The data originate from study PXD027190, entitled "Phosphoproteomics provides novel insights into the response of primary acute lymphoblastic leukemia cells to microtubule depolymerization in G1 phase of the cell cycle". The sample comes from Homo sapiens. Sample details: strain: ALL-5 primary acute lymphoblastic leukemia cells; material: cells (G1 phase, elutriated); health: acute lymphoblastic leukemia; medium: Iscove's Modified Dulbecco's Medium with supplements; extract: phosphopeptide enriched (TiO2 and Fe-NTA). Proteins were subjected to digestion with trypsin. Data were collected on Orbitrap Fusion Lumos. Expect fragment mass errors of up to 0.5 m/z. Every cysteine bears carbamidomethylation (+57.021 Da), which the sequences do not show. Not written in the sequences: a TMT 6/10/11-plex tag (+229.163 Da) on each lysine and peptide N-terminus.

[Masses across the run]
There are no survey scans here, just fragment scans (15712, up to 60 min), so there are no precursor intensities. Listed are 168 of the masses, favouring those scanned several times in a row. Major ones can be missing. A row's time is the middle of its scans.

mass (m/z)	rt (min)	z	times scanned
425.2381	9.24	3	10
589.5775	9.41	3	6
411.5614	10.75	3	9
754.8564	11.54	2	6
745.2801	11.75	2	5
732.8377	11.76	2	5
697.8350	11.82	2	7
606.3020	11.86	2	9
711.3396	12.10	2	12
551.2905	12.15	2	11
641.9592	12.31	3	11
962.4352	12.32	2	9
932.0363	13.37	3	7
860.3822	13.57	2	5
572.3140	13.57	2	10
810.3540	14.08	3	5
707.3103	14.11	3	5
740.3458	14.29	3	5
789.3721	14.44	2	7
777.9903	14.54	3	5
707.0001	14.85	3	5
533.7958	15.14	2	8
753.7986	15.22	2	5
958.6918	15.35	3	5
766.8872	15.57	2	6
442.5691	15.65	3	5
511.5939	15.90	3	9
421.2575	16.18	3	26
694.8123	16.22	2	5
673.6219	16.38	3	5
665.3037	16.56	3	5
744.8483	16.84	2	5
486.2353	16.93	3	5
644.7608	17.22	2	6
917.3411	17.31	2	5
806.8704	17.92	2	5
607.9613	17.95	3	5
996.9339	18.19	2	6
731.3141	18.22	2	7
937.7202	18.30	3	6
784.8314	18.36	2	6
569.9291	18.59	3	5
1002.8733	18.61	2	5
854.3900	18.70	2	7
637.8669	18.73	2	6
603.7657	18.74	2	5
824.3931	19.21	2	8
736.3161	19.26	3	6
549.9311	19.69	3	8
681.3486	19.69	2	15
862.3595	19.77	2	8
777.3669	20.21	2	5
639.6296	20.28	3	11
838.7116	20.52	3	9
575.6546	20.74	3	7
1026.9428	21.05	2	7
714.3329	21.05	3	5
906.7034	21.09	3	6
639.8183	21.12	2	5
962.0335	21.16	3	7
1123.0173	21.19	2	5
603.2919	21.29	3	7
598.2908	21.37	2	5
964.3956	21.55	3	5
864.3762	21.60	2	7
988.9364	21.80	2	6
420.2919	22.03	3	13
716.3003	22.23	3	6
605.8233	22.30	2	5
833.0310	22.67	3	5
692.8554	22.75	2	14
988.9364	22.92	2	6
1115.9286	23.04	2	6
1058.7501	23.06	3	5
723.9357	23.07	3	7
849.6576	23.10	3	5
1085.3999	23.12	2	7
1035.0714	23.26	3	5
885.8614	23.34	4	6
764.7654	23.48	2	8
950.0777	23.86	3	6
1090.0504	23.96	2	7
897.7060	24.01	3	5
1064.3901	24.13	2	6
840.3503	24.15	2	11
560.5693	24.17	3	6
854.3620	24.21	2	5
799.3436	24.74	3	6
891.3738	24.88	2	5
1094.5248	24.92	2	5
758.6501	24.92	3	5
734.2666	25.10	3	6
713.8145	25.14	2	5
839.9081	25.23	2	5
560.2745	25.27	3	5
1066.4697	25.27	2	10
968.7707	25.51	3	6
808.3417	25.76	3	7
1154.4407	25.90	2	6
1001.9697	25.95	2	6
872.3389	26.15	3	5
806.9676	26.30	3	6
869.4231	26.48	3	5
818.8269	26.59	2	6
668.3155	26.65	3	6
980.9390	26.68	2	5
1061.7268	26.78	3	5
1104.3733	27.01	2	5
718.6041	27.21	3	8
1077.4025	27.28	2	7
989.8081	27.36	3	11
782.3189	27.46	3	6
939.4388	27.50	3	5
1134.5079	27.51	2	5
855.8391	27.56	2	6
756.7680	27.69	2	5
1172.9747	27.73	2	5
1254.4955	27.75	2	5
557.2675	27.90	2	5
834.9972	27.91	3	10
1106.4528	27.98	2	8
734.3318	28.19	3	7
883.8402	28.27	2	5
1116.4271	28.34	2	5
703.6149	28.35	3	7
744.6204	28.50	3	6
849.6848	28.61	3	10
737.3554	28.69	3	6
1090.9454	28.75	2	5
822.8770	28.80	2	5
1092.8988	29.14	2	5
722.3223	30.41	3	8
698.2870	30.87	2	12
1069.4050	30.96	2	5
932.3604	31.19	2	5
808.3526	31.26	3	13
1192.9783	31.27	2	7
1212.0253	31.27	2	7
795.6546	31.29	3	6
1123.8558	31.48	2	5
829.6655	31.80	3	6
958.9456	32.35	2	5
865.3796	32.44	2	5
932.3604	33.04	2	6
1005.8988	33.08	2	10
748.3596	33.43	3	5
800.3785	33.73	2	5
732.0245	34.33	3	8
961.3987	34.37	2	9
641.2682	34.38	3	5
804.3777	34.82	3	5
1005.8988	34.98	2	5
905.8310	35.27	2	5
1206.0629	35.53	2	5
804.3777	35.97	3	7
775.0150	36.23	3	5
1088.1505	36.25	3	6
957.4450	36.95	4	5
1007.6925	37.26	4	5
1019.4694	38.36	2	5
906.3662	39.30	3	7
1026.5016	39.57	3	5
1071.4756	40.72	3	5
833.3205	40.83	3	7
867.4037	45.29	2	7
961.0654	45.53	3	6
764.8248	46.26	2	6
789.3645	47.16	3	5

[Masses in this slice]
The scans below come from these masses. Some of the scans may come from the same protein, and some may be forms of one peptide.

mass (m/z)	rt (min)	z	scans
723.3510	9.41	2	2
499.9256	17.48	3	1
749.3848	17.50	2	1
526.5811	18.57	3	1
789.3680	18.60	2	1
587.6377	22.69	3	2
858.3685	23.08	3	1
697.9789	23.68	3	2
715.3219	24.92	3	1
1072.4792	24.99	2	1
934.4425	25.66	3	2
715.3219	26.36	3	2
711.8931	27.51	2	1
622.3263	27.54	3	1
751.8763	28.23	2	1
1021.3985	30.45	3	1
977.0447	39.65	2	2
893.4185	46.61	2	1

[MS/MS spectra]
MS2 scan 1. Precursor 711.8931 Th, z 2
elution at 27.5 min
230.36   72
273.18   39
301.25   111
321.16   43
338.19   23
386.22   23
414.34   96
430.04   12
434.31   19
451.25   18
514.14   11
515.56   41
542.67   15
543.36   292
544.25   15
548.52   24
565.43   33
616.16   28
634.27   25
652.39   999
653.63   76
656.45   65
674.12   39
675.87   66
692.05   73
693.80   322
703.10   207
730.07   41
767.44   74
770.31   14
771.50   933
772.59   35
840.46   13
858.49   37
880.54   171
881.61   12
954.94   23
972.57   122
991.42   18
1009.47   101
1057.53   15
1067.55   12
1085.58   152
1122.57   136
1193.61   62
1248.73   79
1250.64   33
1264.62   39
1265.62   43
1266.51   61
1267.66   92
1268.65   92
Interpreted peaks: 338.19 (y2), 451.25 (y3), 565.43 (y4), 652.39 (y5), 767.44 (y6), 880.54 (y7), 1009.47 (y8), 1122.57 (y9), 301.25 (b1), 414.34 (b2), 543.36 (b3), 656.45 (b4), 771.50 (b5), 858.49 (b6), 972.57 (b7), 1085.58 (b8), 1248.73 (b9), 321.16 (y2-NH3), 434.31 (y3-NH3), 273.18 (a1), 703.10 (parent-H2O++), 544.25 (b3 isotope), 772.59 (b5 isotope), 881.61 (y7 isotope)
Likeliest peptide: ALELDSNLYR
Estimated probability: 0.99
Protein: Myosin-9 (MYH9, P35579)

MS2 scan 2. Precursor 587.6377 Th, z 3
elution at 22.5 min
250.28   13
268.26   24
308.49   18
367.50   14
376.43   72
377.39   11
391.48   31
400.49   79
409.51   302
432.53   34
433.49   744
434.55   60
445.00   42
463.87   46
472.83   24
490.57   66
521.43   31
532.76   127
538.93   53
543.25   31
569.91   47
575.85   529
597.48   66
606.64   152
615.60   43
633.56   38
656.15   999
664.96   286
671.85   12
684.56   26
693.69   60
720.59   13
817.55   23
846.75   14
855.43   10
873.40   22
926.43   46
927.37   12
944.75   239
Interpreted peaks: 376.43 (y1), 433.49 (y2), 532.76 (y3), 633.56 (y4), 720.59 (y5), 817.55 (y6), 409.51 (y6++), 445.00 (y7++), 873.40 (b5), 944.75 (b6), 521.43 (b7++), 664.96 (b10++), 693.69 (b11++), 400.49 (y6-H2O++), 463.87 (b6-H2O++), 606.64 (b9-H2O++), 656.15 (b10-H2O++), 684.56 (b11-H2O++), 597.48 (a3), 377.39 (y1 isotope), 434.55 (y2 isotope)
Likeliest peptide: NNS[+79.9663]FTAPSTVGK
Estimated probability: 0.98
Protein: Poly(A)-specific ribonuclease PARN (PARN, O95453)

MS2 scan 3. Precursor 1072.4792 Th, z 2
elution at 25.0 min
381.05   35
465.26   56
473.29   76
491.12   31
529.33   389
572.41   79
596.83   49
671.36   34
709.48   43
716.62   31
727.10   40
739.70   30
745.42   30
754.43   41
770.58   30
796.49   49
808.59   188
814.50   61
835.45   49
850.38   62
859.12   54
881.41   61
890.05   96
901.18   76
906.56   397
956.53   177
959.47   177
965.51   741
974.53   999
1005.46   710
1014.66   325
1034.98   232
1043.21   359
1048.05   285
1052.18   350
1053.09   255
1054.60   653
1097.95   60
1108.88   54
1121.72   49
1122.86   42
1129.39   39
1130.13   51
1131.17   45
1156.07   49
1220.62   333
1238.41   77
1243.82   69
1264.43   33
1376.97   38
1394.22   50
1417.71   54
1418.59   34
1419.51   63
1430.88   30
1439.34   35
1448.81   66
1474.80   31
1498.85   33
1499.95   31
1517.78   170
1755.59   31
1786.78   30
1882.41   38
Interpreted peaks: 529.33 (y5), 906.56 (y8), 1243.82 (y11), 1417.71 (y13), 1474.80 (y14), 814.50 (b6), 1238.41 (b10), 1448.81 (b12), 808.59 (y8-H3PO4), 473.29 (b3-H3PO4), 572.41 (b4-H3PO4), 716.62 (b6-H3PO4), 796.49 (b6-H2O), 1220.62 (b10-H2O), 1430.88 (b12-H2O), 1517.78 (b13-H3PO4), 1418.59 (y13 isotope)
Likeliest peptide: SSS[+79.9663]VGSSSSYPIS[+79.9663]PAVSR
Estimated probability: 0.35
Other contenders: SS[+79.9663]SVGSSSSYPIS[+79.9663]PAVSR (0.30); S[+79.9663]SSVGSSSSYPIS[+79.9663]PAVSR (0.30)
Too few site-determining ions to place the modification firmly.
Protein: Plectin (PLEC, Q15149)

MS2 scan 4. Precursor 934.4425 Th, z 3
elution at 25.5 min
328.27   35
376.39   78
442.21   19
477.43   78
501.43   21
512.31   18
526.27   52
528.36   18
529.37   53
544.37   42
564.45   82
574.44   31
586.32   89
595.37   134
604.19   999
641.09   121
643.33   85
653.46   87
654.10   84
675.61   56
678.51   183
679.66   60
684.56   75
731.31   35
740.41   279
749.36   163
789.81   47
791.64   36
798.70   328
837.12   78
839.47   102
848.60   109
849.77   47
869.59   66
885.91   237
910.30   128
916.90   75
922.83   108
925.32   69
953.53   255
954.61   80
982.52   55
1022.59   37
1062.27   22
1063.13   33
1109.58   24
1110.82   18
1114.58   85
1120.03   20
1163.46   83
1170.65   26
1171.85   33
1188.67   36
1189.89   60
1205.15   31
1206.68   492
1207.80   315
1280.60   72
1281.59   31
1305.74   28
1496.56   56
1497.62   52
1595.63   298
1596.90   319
Interpreted peaks: 376.39 (y1), 477.43 (y2), 564.45 (y3), 678.51 (y4), 791.64 (y5), 848.60 (y6), 1109.58 (y9), 1206.68 (y10), 604.19 (y10++), 1305.74 (y11), 653.46 (y11++), 839.47 (b5), 953.53 (b6), 1280.60 (b9), 641.09 (b9++), 1496.56 (b11), 1595.63 (b12), 798.70 (b12++), 1163.46 (b20++), 1188.67 (y10-H2O), 679.66 (y4 isotope), 849.77 (y6 isotope), 954.61 (b6 isotope), 1207.80 (y10 isotope), 1281.59 (b9 isotope), 1497.62 (b11 isotope)
Likeliest peptide: LS[+79.9663]AEENPDDSEVPSSSGINSTK
Estimated probability: 0.98
Protein: General transcription factor 3C polypeptide 3 (GTF3C3, Q9Y5Q9)

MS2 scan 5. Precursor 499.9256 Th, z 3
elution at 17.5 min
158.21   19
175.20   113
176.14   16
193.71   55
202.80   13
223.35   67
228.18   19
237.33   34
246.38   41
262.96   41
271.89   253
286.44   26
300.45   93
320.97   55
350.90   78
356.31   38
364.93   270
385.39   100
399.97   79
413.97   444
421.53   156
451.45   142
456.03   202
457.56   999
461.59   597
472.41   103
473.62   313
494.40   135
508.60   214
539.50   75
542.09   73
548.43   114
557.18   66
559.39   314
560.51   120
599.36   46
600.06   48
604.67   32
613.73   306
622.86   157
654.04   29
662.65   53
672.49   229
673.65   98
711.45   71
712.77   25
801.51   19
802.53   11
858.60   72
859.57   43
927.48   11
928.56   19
Interpreted peaks: 175.20 (y1), 385.39 (y3), 472.41 (y4), 559.39 (y5), 672.49 (y6), 801.51 (y7), 858.60 (y8), 473.62 (y9++), 320.97 (b3++), 413.97 (b5++), 662.65 (b10++), 599.36 (b4-H3PO4), 300.45 (b4-H3PO4++), 364.93 (b5-H3PO4++), 461.59 (b6-H2O++), 928.56 (b7-H3PO4), 508.60 (b8-H3PO4++), 613.73 (b10-H3PO4++), 271.89 (b3-H3PO4++ or y5-NH3++), 421.53 (b6-H3PO4++ or y8-NH3++), 548.43 (b8-H2O++ or y10-NH3++), 560.51 (y5 isotope), 673.65 (y6 isotope), 802.53 (y7 isotope), 859.57 (y8 isotope)
Likeliest peptide: RS[+79.9663]SGELSSPLR
Estimated probability: 0.50
Other contenders: RSS[+79.9663]GELSSPLR (0.50)
Too few site-determining ions to place the modification firmly.
Protein: Scavenger receptor class F member 1 (SCARF1, Q14162)

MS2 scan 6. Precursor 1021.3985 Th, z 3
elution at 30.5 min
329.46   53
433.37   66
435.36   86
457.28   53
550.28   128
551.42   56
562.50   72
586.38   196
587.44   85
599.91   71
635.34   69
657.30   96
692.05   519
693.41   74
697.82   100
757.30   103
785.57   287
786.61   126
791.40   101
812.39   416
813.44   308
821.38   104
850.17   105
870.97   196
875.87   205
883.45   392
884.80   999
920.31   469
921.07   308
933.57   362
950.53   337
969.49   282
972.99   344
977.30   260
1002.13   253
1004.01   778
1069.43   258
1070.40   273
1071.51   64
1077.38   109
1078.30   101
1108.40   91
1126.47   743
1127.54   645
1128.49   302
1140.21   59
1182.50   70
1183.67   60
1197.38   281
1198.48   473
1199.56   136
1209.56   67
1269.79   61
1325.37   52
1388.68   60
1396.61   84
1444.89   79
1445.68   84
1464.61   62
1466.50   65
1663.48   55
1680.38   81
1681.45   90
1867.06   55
Interpreted peaks: 435.36 (y3), 550.28 (y4), 812.39 (y6), 883.45 (y7), 1069.43 (y9), 1126.47 (y10), 1197.38 (y11), 692.05 (y14++), 457.28 (b2), 586.38 (b3), 657.30 (b4), 785.57 (b5), 1182.50 (b8), 933.57 (b15++), 1444.89 (b25++), 969.49 (b7-H3PO4), 884.80 (b15-H3PO4++), 920.31 (b16-H3PO4++), 977.30 (b18-H3PO4++), 1077.38 (b20-H3PO4++), 551.42 (y4 isotope), 587.44 (b3 isotope), 786.61 (b5 isotope), 1127.54 (y10 isotope)
Likeliest peptide: VQEAQDS[+79.9663]DSDS[+79.9663]EGGAAGGEADM[+15.9949]DFLR
Estimated probability: 0.45
Other contenders: VQEAQDS[+79.9663]DS[+79.9663]DSEGGAAGGEADM[+15.9949]DFLR (0.35); VQEAQDSDS[+79.9663]DS[+79.9663]EGGAAGGEADM[+15.9949]DFLR (0.20)
Too few site-determining ions to place the modification firmly.
Protein: NAD-dependent protein deacetylase sirtuin-2 (SIRT2, Q8IXJ6)

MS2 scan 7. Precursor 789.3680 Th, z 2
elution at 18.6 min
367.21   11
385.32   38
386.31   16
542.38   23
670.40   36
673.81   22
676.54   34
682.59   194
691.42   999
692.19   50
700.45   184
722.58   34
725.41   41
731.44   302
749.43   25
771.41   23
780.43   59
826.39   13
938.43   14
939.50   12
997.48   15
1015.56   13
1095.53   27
Interpreted peaks: 385.32 (y3), 938.43 (y8), 826.39 (b5), 939.50 (b6), 542.38 (b3-H3PO4), 1095.53 (b8-H3PO4), 780.43 (parent-H2O++)
Likeliest peptide: RSS[+79.9663]GELSS[+79.9663]PLR
Estimated probability: 0.45
Other contenders: RS[+79.9663]SGELSS[+79.9663]PLR (0.35); RSS[+79.9663]GELS[+79.9663]SPLR (0.05)
Too few site-determining ions to place the modification firmly.
Protein: Scavenger receptor class F member 1 (SCARF1, Q14162)

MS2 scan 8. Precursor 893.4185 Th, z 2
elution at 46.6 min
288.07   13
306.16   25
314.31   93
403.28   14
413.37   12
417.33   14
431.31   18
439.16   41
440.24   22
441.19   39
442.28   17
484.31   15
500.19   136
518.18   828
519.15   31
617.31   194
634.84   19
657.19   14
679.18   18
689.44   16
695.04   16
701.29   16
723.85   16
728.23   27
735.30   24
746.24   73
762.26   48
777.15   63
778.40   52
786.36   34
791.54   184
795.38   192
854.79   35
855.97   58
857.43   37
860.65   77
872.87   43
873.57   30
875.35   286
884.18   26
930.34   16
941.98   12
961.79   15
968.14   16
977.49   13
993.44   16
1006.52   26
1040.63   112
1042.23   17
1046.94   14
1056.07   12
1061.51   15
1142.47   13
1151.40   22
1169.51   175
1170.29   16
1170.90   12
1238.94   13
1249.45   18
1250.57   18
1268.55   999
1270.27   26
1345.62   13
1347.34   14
Interpreted peaks: 306.16 (y2), 518.18 (y4), 617.31 (y5), 746.24 (y6), 1006.52 (y8), 1040.63 (b7), 1169.51 (b8), 1268.55 (b9), 500.19 (y4-H2O), 728.23 (y6-H2O), 762.26 (b5-H2O), 795.38 (b6-H3PO4), 1151.40 (b8-H2O), 875.35 (b6-H2O or y7-H2O), 519.15 (y4 isotope)
Likeliest peptide: NS[+79.9663]PATLFEVPDTW
Estimated probability: 0.90
Other contenders: NSPAT[+79.9663]LFEVPDTW (0.10)
Too few site-determining ions to place the modification firmly.
Protein: Poly(A)-specific ribonuclease PARN (PARN, O95453)

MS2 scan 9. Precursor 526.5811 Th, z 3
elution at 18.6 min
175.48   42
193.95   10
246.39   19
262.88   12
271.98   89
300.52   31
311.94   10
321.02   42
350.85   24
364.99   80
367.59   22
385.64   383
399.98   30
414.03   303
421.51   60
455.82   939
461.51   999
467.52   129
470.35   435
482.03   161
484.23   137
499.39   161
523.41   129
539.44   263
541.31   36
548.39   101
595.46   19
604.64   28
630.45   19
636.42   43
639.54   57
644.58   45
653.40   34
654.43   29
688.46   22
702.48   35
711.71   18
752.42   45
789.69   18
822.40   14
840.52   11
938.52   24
Interpreted peaks: 175.48 (y1), 385.64 (y3), 639.54 (y5), 752.42 (y6), 938.52 (y8), 414.03 (b5++), 702.48 (b10++), 367.59 (y3-H2O), 271.98 (b3-H3PO4++), 300.52 (b4-H3PO4++), 364.99 (b5-H3PO4++), 421.51 (b6-H3PO4++), 653.40 (b10-H3PO4++)
Likeliest peptide: RSS[+79.9663]GELSS[+79.9663]PLR
Estimated probability: 0.55
Other contenders: RS[+79.9663]SGELSS[+79.9663]PLR (0.40)
Too few site-determining ions to place the modification firmly.
Protein: Scavenger receptor class F member 1 (SCARF1, Q14162)

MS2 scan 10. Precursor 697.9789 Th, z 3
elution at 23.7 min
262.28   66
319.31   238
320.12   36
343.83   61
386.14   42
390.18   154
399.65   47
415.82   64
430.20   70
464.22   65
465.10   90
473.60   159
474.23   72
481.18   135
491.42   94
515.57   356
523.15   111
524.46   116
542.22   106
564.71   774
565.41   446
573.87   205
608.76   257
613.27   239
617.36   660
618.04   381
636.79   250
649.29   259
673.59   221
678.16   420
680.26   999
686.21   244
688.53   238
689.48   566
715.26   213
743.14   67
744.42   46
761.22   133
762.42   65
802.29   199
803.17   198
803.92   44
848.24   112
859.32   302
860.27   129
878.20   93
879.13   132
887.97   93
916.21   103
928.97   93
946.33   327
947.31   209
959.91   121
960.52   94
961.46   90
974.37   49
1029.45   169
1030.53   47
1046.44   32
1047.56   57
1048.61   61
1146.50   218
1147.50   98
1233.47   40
Interpreted peaks: 262.28 (y2), 390.18 (y4), 715.26 (y7), 802.29 (y8), 859.32 (y9), 430.20 (y9++), 946.33 (y10), 473.60 (y10++), 523.15 (y11++), 613.27 (b3), 960.52 (b6), 1047.56 (b7), 1146.50 (b8), 573.87 (b8++), 1233.47 (b9), 617.36 (b9++), 689.48 (b11++), 916.21 (b16++), 1029.45 (b7-H2O), 636.79 (b10-H2O++), 680.26 (b11-H2O++), 860.27 (y9 isotope), 947.31 (y10 isotope), 1030.53 (b7-H2O isotope), 1147.50 (b8 isotope)
Likeliest peptide: GYYSPYSVSGSGS[+79.9663]TAGSR
Estimated probability: 0.90
Protein: Plectin (PLEC, Q15149)

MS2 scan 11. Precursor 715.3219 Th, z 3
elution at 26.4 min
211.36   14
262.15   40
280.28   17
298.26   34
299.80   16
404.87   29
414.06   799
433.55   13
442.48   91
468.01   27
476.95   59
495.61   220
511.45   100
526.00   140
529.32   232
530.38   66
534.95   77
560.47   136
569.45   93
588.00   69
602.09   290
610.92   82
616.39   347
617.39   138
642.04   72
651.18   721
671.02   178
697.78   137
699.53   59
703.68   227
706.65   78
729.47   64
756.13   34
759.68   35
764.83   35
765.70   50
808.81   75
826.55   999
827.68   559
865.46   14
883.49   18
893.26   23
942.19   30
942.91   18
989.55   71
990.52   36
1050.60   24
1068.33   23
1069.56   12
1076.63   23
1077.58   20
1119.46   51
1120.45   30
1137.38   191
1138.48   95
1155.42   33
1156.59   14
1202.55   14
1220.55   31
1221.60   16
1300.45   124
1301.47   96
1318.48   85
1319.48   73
Interpreted peaks: 262.15 (y2), 529.32 (y5), 616.39 (y6), 729.47 (y7), 826.55 (y8), 414.06 (y8++), 989.55 (y9), 495.61 (y9++), 1076.63 (y10), 1068.33 (b8), 1155.42 (b9), 1318.48 (b10), 764.83 (b12++), 942.19 (b16++), 511.45 (y5-H2O), 883.49 (b7-H3PO4), 442.48 (b7-H3PO4++), 1137.38 (b9-H2O), 569.45 (b9-H2O++), 1220.55 (b10-H3PO4), 1300.45 (b10-H2O), 610.92 (b10-H3PO4++), 651.18 (b10-H2O++), 759.68 (b13-H3PO4++), 893.26 (b16-H3PO4++), 530.38 (y5 isotope), 617.39 (y6 isotope), 827.68 (y8 isotope), 990.52 (y9 isotope), 1077.58 (y10 isotope), 1138.48 (b9-H2O isotope), 1156.59 (b9 isotope), 1221.60 (b10-H3PO4 isotope), 1301.47 (b10-H2O isotope), 1319.48 (b10 isotope)
Likeliest peptide: SSS[+79.9663]VGS[+79.9663]SSSYPISPAVSR
Estimated probability: 0.20
Other contenders: SS[+79.9663]SVGS[+79.9663]SSSYPISPAVSR (0.15); SS[+79.9663]S[+79.9663]VGSSSSYPISPAVSR (0.15); SSS[+79.9663]VGSS[+79.9663]SSYPISPAVSR (0.10)
Too few site-determining ions to place the modification firmly.
Protein: Plectin (PLEC, Q15149), if the peptide is right

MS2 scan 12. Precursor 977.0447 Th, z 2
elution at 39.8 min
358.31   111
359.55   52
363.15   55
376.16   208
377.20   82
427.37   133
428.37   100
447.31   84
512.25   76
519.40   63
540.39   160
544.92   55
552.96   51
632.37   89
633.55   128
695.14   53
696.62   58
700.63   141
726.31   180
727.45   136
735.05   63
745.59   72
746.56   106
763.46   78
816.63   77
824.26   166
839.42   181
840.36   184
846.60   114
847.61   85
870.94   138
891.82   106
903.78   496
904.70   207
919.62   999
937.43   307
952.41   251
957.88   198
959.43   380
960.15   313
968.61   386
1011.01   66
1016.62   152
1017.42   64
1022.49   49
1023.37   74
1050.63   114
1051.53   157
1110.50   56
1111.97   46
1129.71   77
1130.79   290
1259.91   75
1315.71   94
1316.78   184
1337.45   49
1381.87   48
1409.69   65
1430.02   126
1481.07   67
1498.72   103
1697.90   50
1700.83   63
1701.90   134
Interpreted peaks: 376.16 (y1), 447.31 (y2), 632.37 (y4), 745.59 (y5), 846.60 (y6), 903.78 (y7), 1016.62 (y8), 1129.71 (y9), 1315.71 (y11), 695.14 (b4), 824.26 (b5), 937.43 (b6), 1050.63 (b7), 427.37 (b2-H3PO4), 540.39 (b3-H3PO4), 726.31 (b5-H3PO4), 839.42 (b6-H3PO4), 919.62 (b6-H2O), 952.41 (b7-H3PO4), 1110.50 (b9-H3PO4), 1022.49 (a7), 358.31 (b1 or y1-H2O), 904.70 (y7 isotope)
Likeliest peptide: QS[+79.9663]LGELIGTLNAAK
Estimated probability: 0.99
Protein: Triosephosphate isomerase (TPI1, P60174)

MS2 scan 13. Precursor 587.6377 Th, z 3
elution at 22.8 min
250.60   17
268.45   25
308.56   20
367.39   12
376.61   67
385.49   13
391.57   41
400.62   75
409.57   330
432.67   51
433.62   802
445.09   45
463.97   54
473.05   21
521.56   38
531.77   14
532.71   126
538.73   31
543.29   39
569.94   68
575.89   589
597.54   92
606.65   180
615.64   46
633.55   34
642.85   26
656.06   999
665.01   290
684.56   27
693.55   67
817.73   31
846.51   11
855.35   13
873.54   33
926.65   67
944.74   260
The same precursor as scan 2 and at about the same time. Recurring here: scan 2's b11++, y1, y2, y3, y4, y6, y6++ and y7++.
Interpreted peaks: 376.61 (y1), 433.62 (y2), 532.71 (y3), 633.55 (y4), 817.73 (y6), 409.57 (y6++), 445.09 (y7++), 873.54 (b5), 944.74 (b6), 521.56 (b7++), 665.01 (b10++), 693.55 (b11++), 400.62 (y6-H2O++), 926.65 (b6-H2O), 463.97 (b6-H2O++), 606.65 (b9-H2O++), 656.06 (b10-H2O++), 684.56 (b11-H2O++), 597.54 (a3)
Likeliest peptide: NNS[+79.9663]FTAPSTVGK
Estimated probability: 0.95
Protein: Poly(A)-specific ribonuclease PARN (PARN, O95453)

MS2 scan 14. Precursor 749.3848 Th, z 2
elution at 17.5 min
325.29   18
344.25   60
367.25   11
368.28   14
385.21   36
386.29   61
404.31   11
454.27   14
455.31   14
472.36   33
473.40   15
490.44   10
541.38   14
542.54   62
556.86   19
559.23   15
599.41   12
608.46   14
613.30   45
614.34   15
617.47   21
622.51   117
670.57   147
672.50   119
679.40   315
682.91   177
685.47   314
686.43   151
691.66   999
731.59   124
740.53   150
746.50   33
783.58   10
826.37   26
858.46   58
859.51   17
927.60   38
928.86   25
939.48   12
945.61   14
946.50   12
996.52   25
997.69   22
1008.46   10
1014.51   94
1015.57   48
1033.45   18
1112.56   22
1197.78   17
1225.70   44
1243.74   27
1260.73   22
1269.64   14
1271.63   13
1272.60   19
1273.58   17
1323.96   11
Interpreted peaks: 385.21 (y3), 472.36 (y4), 672.50 (y6), 858.46 (y8), 386.29 (b1), 826.37 (b5), 939.48 (b6), 927.60 (y9-H3PO4), 1014.51 (y10-H3PO4), 599.41 (b4-H3PO4), 679.40 (b4-H2O), 1015.57 (b8-H3PO4), 1225.70 (b10-H3PO4), 613.30 (b10-H3PO4++), 740.53 (parent-H2O++), 859.51 (y8 isotope)
Likeliest peptide: RSS[+79.9663]GELSSPLR
Estimated probability: 0.55
Other contenders: RS[+79.9663]SGELSSPLR (0.25); RSSGELSS[+79.9663]PLR (0.15)
Too few site-determining ions to place the modification firmly.
Protein: Scavenger receptor class F member 1 (SCARF1, Q14162)

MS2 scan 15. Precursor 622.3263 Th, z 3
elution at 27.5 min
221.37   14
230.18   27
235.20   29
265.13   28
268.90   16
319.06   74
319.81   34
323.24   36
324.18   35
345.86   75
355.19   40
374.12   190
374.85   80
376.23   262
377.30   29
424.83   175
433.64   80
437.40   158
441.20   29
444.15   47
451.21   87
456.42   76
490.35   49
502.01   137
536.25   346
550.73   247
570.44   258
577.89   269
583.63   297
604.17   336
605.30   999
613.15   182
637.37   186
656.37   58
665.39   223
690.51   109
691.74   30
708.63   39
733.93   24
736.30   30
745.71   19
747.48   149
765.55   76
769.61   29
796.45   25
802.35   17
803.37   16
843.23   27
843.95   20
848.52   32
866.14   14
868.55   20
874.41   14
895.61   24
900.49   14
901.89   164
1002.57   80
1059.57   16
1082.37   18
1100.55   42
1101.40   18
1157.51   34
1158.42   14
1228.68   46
Interpreted peaks: 376.23 (y1), 536.25 (y2), 637.37 (y3), 765.55 (y5), 433.64 (y6++), 456.42 (b2), 900.49 (b6), 1100.55 (b8), 550.73 (b8++), 1157.51 (b9), 1228.68 (b10), 665.39 (b11++), 690.51 (y4-H2O), 747.48 (y5-H2O), 848.52 (y6-H2O), 424.83 (y6-H2O++), 802.35 (b6-H3PO4), 1002.57 (b8-H3PO4), 502.01 (b8-H3PO4++), 1059.57 (b9-H3PO4), 570.44 (b9-H2O++), 451.21 (b7-H3PO4++ or b6++), 377.30 (y1 isotope), 1101.40 (b8 isotope), 1158.42 (b9 isotope)
Likeliest peptide: IIYGGS[+79.9663]VTGATCK
Estimated probability: 0.95
Protein: Triosephosphate isomerase (TPI1, P60174)

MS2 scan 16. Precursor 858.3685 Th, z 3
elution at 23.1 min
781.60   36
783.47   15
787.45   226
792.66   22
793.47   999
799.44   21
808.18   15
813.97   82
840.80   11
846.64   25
Interpreted peaks: nothing assigned
Likeliest peptide: unassigned

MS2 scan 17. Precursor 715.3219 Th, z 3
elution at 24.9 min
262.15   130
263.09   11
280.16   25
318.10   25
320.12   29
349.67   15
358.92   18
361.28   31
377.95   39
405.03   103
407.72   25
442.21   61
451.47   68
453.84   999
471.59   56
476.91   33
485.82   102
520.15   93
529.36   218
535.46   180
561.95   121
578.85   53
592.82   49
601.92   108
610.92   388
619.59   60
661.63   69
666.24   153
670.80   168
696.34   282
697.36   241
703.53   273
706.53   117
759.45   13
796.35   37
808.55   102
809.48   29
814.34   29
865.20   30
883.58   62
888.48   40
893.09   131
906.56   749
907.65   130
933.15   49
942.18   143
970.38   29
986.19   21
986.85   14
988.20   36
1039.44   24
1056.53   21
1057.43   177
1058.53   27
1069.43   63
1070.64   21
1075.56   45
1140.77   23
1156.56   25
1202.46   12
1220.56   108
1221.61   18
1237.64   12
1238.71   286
Interpreted peaks: 262.15 (y2), 361.28 (y3), 529.36 (y5), 696.34 (y6), 906.56 (y8), 453.84 (y8++), 1069.43 (y9), 535.46 (y9++), 1156.56 (y10), 578.85 (y10++), 666.24 (y12++), 814.34 (b6), 1075.56 (b9), 1238.71 (b10), 942.18 (b16++), 888.48 (y8-H2O), 796.35 (b6-H2O), 970.38 (b8-H2O), 1057.43 (b9-H2O), 1220.56 (b10-H2O), 610.92 (b10-H2O++), 1237.64 (b11-H3PO4), 933.15 (b16-H2O++), 808.55 (y8-H3PO4 or b13++), 907.65 (y8 isotope), 1221.61 (b10-H2O isotope)
Likeliest peptide: SSS[+79.9663]VGSSSSYPIS[+79.9663]PAVSR
Estimated probability: 0.35
Other contenders: SS[+79.9663]SVGSSSSYPIS[+79.9663]PAVSR (0.30); S[+79.9663]SSVGSSSSYPIS[+79.9663]PAVSR (0.20); SSSVGS[+79.9663]SSSYPIS[+79.9663]PAVSR (0.05)
Too few site-determining ions to place the modification firmly.
Protein: Plectin (PLEC, Q15149)

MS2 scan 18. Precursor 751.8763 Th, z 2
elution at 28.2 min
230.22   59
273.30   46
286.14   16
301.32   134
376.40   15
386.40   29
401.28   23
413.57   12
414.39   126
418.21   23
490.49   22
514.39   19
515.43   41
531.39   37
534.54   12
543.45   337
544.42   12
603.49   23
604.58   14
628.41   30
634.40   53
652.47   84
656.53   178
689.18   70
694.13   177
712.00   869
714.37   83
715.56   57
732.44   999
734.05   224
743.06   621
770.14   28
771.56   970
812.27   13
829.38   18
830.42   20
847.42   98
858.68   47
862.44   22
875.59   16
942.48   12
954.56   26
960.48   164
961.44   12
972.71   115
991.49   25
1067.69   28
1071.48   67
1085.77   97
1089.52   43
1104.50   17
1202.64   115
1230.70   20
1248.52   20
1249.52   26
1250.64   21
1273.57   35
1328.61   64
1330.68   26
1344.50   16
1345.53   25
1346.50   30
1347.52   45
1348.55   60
Relative to scan 1, this peptide measures about 79.97 Da heavier. The peaks in common include that scan's b1, b2, b3, b4, b5, b6, b7 and b8. Shifted by that mass: that scan's b9 to 1328.61, y2 to 418.21, y3 to 531.39, y5 to 732.44, y6 to 847.42.
Interpreted peaks: 418.21 (y2), 531.39 (y3), 732.44 (y5), 847.42 (y6), 960.48 (y7), 1089.52 (y8), 1202.64 (y9), 301.32 (b1), 414.39 (b2), 543.45 (b3), 656.53 (b4), 771.56 (b5), 858.68 (b6), 972.71 (b7), 1085.77 (b8), 1328.61 (b9), 401.28 (y2-NH3), 714.37 (y5-H2O), 829.38 (y6-H2O), 942.48 (y7-H2O), 1071.48 (y8-H2O), 954.56 (b7-H2O), 1067.69 (b8-H2O), 273.30 (a1), 386.40 (a2), 515.43 (a3), 743.06 (parent-H2O++), 544.42 (b3 isotope), 961.44 (y7 isotope)
Likeliest peptide: ALELDSNLY[+79.9663]R
Estimated probability: 0.99
Protein: Myosin-9 (MYH9, P35579)

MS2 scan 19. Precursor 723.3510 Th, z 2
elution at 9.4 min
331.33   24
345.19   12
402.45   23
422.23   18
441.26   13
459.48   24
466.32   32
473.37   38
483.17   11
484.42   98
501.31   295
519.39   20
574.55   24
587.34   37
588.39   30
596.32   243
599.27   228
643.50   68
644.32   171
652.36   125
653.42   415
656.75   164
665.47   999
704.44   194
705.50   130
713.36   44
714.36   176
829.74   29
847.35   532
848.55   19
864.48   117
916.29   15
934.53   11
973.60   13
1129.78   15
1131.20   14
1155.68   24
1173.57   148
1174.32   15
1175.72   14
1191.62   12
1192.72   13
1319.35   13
Interpreted peaks: 599.27 (y4), 402.45 (b2), 473.37 (b3), 574.55 (b4), 847.35 (b7), 934.53 (b8), 501.31 (y4-H3PO4), 1173.57 (b10-H3PO4), 587.34 (b10-H3PO4++), 704.44 (a6)
Likeliest peptide: TAATASDST[+79.9663]RR
Estimated probability: 0.80
Other contenders: TAATASDS[+79.9663]TRR (0.15); TAATAS[+79.9663]DSTRR (0.05)
Too few site-determining ions to place the modification firmly.
Protein: NEDD8-conjugating enzyme UBE2F (UBE2F, Q969M7)

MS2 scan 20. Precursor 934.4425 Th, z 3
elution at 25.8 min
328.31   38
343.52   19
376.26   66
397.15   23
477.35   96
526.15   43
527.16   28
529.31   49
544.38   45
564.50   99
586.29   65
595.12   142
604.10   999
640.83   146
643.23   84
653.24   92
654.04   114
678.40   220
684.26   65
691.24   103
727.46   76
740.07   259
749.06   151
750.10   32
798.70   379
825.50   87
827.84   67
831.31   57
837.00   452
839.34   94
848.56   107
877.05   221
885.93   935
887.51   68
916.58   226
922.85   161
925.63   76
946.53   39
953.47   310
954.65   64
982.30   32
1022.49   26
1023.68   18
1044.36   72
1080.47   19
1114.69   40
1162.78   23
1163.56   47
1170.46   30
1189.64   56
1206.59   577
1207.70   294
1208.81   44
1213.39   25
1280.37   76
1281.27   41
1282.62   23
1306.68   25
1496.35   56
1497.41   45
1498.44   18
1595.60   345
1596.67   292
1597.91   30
Same precursor as scan 4 and at about the same time. Shared peaks include scan 4's y1, y2, y3, y4, y6, y10, y10++ and y11++.
Interpreted peaks: 376.26 (y1), 477.35 (y2), 564.50 (y3), 678.40 (y4), 848.56 (y6), 1206.59 (y10), 604.10 (y10++), 653.24 (y11++), 839.34 (b5), 953.47 (b6), 640.83 (b9++), 749.06 (b11++), 1595.60 (b12), 798.70 (b12++), 1189.64 (y10-NH3), 740.07 (b11-H2O++), 954.65 (b6 isotope), 1207.70 (y10 isotope), 1596.67 (b12 isotope)
Likeliest peptide: LS[+79.9663]AEENPDDSEVPSSSGINSTK
Estimated probability: 0.99
Protein: General transcription factor 3C polypeptide 3 (GTF3C3, Q9Y5Q9)

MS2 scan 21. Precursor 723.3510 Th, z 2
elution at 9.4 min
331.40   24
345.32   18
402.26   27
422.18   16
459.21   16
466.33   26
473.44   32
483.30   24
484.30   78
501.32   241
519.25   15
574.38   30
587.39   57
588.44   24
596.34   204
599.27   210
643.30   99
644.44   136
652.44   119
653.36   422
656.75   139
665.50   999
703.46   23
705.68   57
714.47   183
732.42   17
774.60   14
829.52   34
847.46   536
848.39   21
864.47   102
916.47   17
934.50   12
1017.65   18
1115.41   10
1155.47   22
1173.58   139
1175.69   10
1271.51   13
Interpreted peaks: 599.27 (y4), 402.26 (b2), 473.44 (b3), 574.38 (b4), 732.42 (b6), 847.46 (b7), 934.50 (b8), 501.32 (y4-H3PO4), 703.46 (y6-H3PO4), 774.60 (y7-H3PO4), 829.52 (b7-H2O), 1173.58 (b10-H3PO4), 587.39 (b10-H3PO4++), 848.39 (b7 isotope)
Likeliest peptide: TAATASDST[+79.9663]RR
Estimated probability: 0.75
Other contenders: TAATASDS[+79.9663]TRR (0.25)
Too few site-determining ions to place the modification firmly.
Protein: NEDD8-conjugating enzyme UBE2F (UBE2F, Q969M7)

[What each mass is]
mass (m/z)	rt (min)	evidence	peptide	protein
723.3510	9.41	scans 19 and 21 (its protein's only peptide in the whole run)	TAATASDST[+79.9663]RR (site uncertain)	UBE2F (rests on one peptide)
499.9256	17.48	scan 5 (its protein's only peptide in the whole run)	RS[+79.9663]SGELSSPLR (site uncertain)	SCARF1 (rests on one peptide)
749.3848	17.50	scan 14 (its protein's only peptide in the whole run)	RSS[+79.9663]GELSSPLR (site uncertain)	SCARF1 (rests on one peptide)
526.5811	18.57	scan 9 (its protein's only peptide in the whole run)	RSS[+79.9663]GELSS[+79.9663]PLR (site uncertain)	SCARF1 (rests on one peptide)
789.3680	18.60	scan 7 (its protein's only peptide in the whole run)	RSS[+79.9663]GELSS[+79.9663]PLR (site uncertain)	SCARF1 (rests on one peptide)
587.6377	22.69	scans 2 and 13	NNS[+79.9663]FTAPSTVGK	PARN
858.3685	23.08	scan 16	unlabelled	-
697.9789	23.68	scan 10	GYYSPYSVSGSGS[+79.9663]TAGSR	PLEC
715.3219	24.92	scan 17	SSS[+79.9663]VGSSSSYPIS[+79.9663]PAVSR (site uncertain)	PLEC
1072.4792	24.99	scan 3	SSS[+79.9663]VGSSSSYPIS[+79.9663]PAVSR (site uncertain)	PLEC
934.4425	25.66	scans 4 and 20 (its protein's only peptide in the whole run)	LS[+79.9663]AEENPDDSEVPSSSGINSTK	GTF3C3 (rests on one peptide)
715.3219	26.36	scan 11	SSS[+79.9663]VGS[+79.9663]SSSYPISPAVSR (only a guess)	PLEC, if the peptide is right
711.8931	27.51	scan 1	ALELDSNLYR	MYH9
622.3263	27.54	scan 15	IIYGGS[+79.9663]VTGATCK	TPI1
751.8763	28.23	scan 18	ALELDSNLY[+79.9663]R	MYH9
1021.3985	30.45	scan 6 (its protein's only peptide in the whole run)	VQEAQDS[+79.9663]DSDS[+79.9663]EGGAAGGEADM[+15.9949]DFLR (site uncertain)	SIRT2 (rests on one peptide)
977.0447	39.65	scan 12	QS[+79.9663]LGELIGTLNAAK	TPI1
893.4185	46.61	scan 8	NS[+79.9663]PATLFEVPDTW (site uncertain)	PARN

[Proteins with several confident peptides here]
- Scans 2, 8 and 13: 2 peptides of Poly(A)-specific ribonuclease PARN (PARN, O95453). These scans cover residues 555-566 and 627-639 of its 639 residues.
- Scans 3, 10 and 17: 2 peptides of Plectin (PLEC, Q15149). These scans cover residues 4384-4401 and 4610-4627 of its 4684 residues. Scan 11 may belong here too.
- Scans 12 and 15: 2 peptides of Triosephosphate isomerase (TPI1, P60174). These scans cover residues 20-33 and 207-219 of its 249 residues.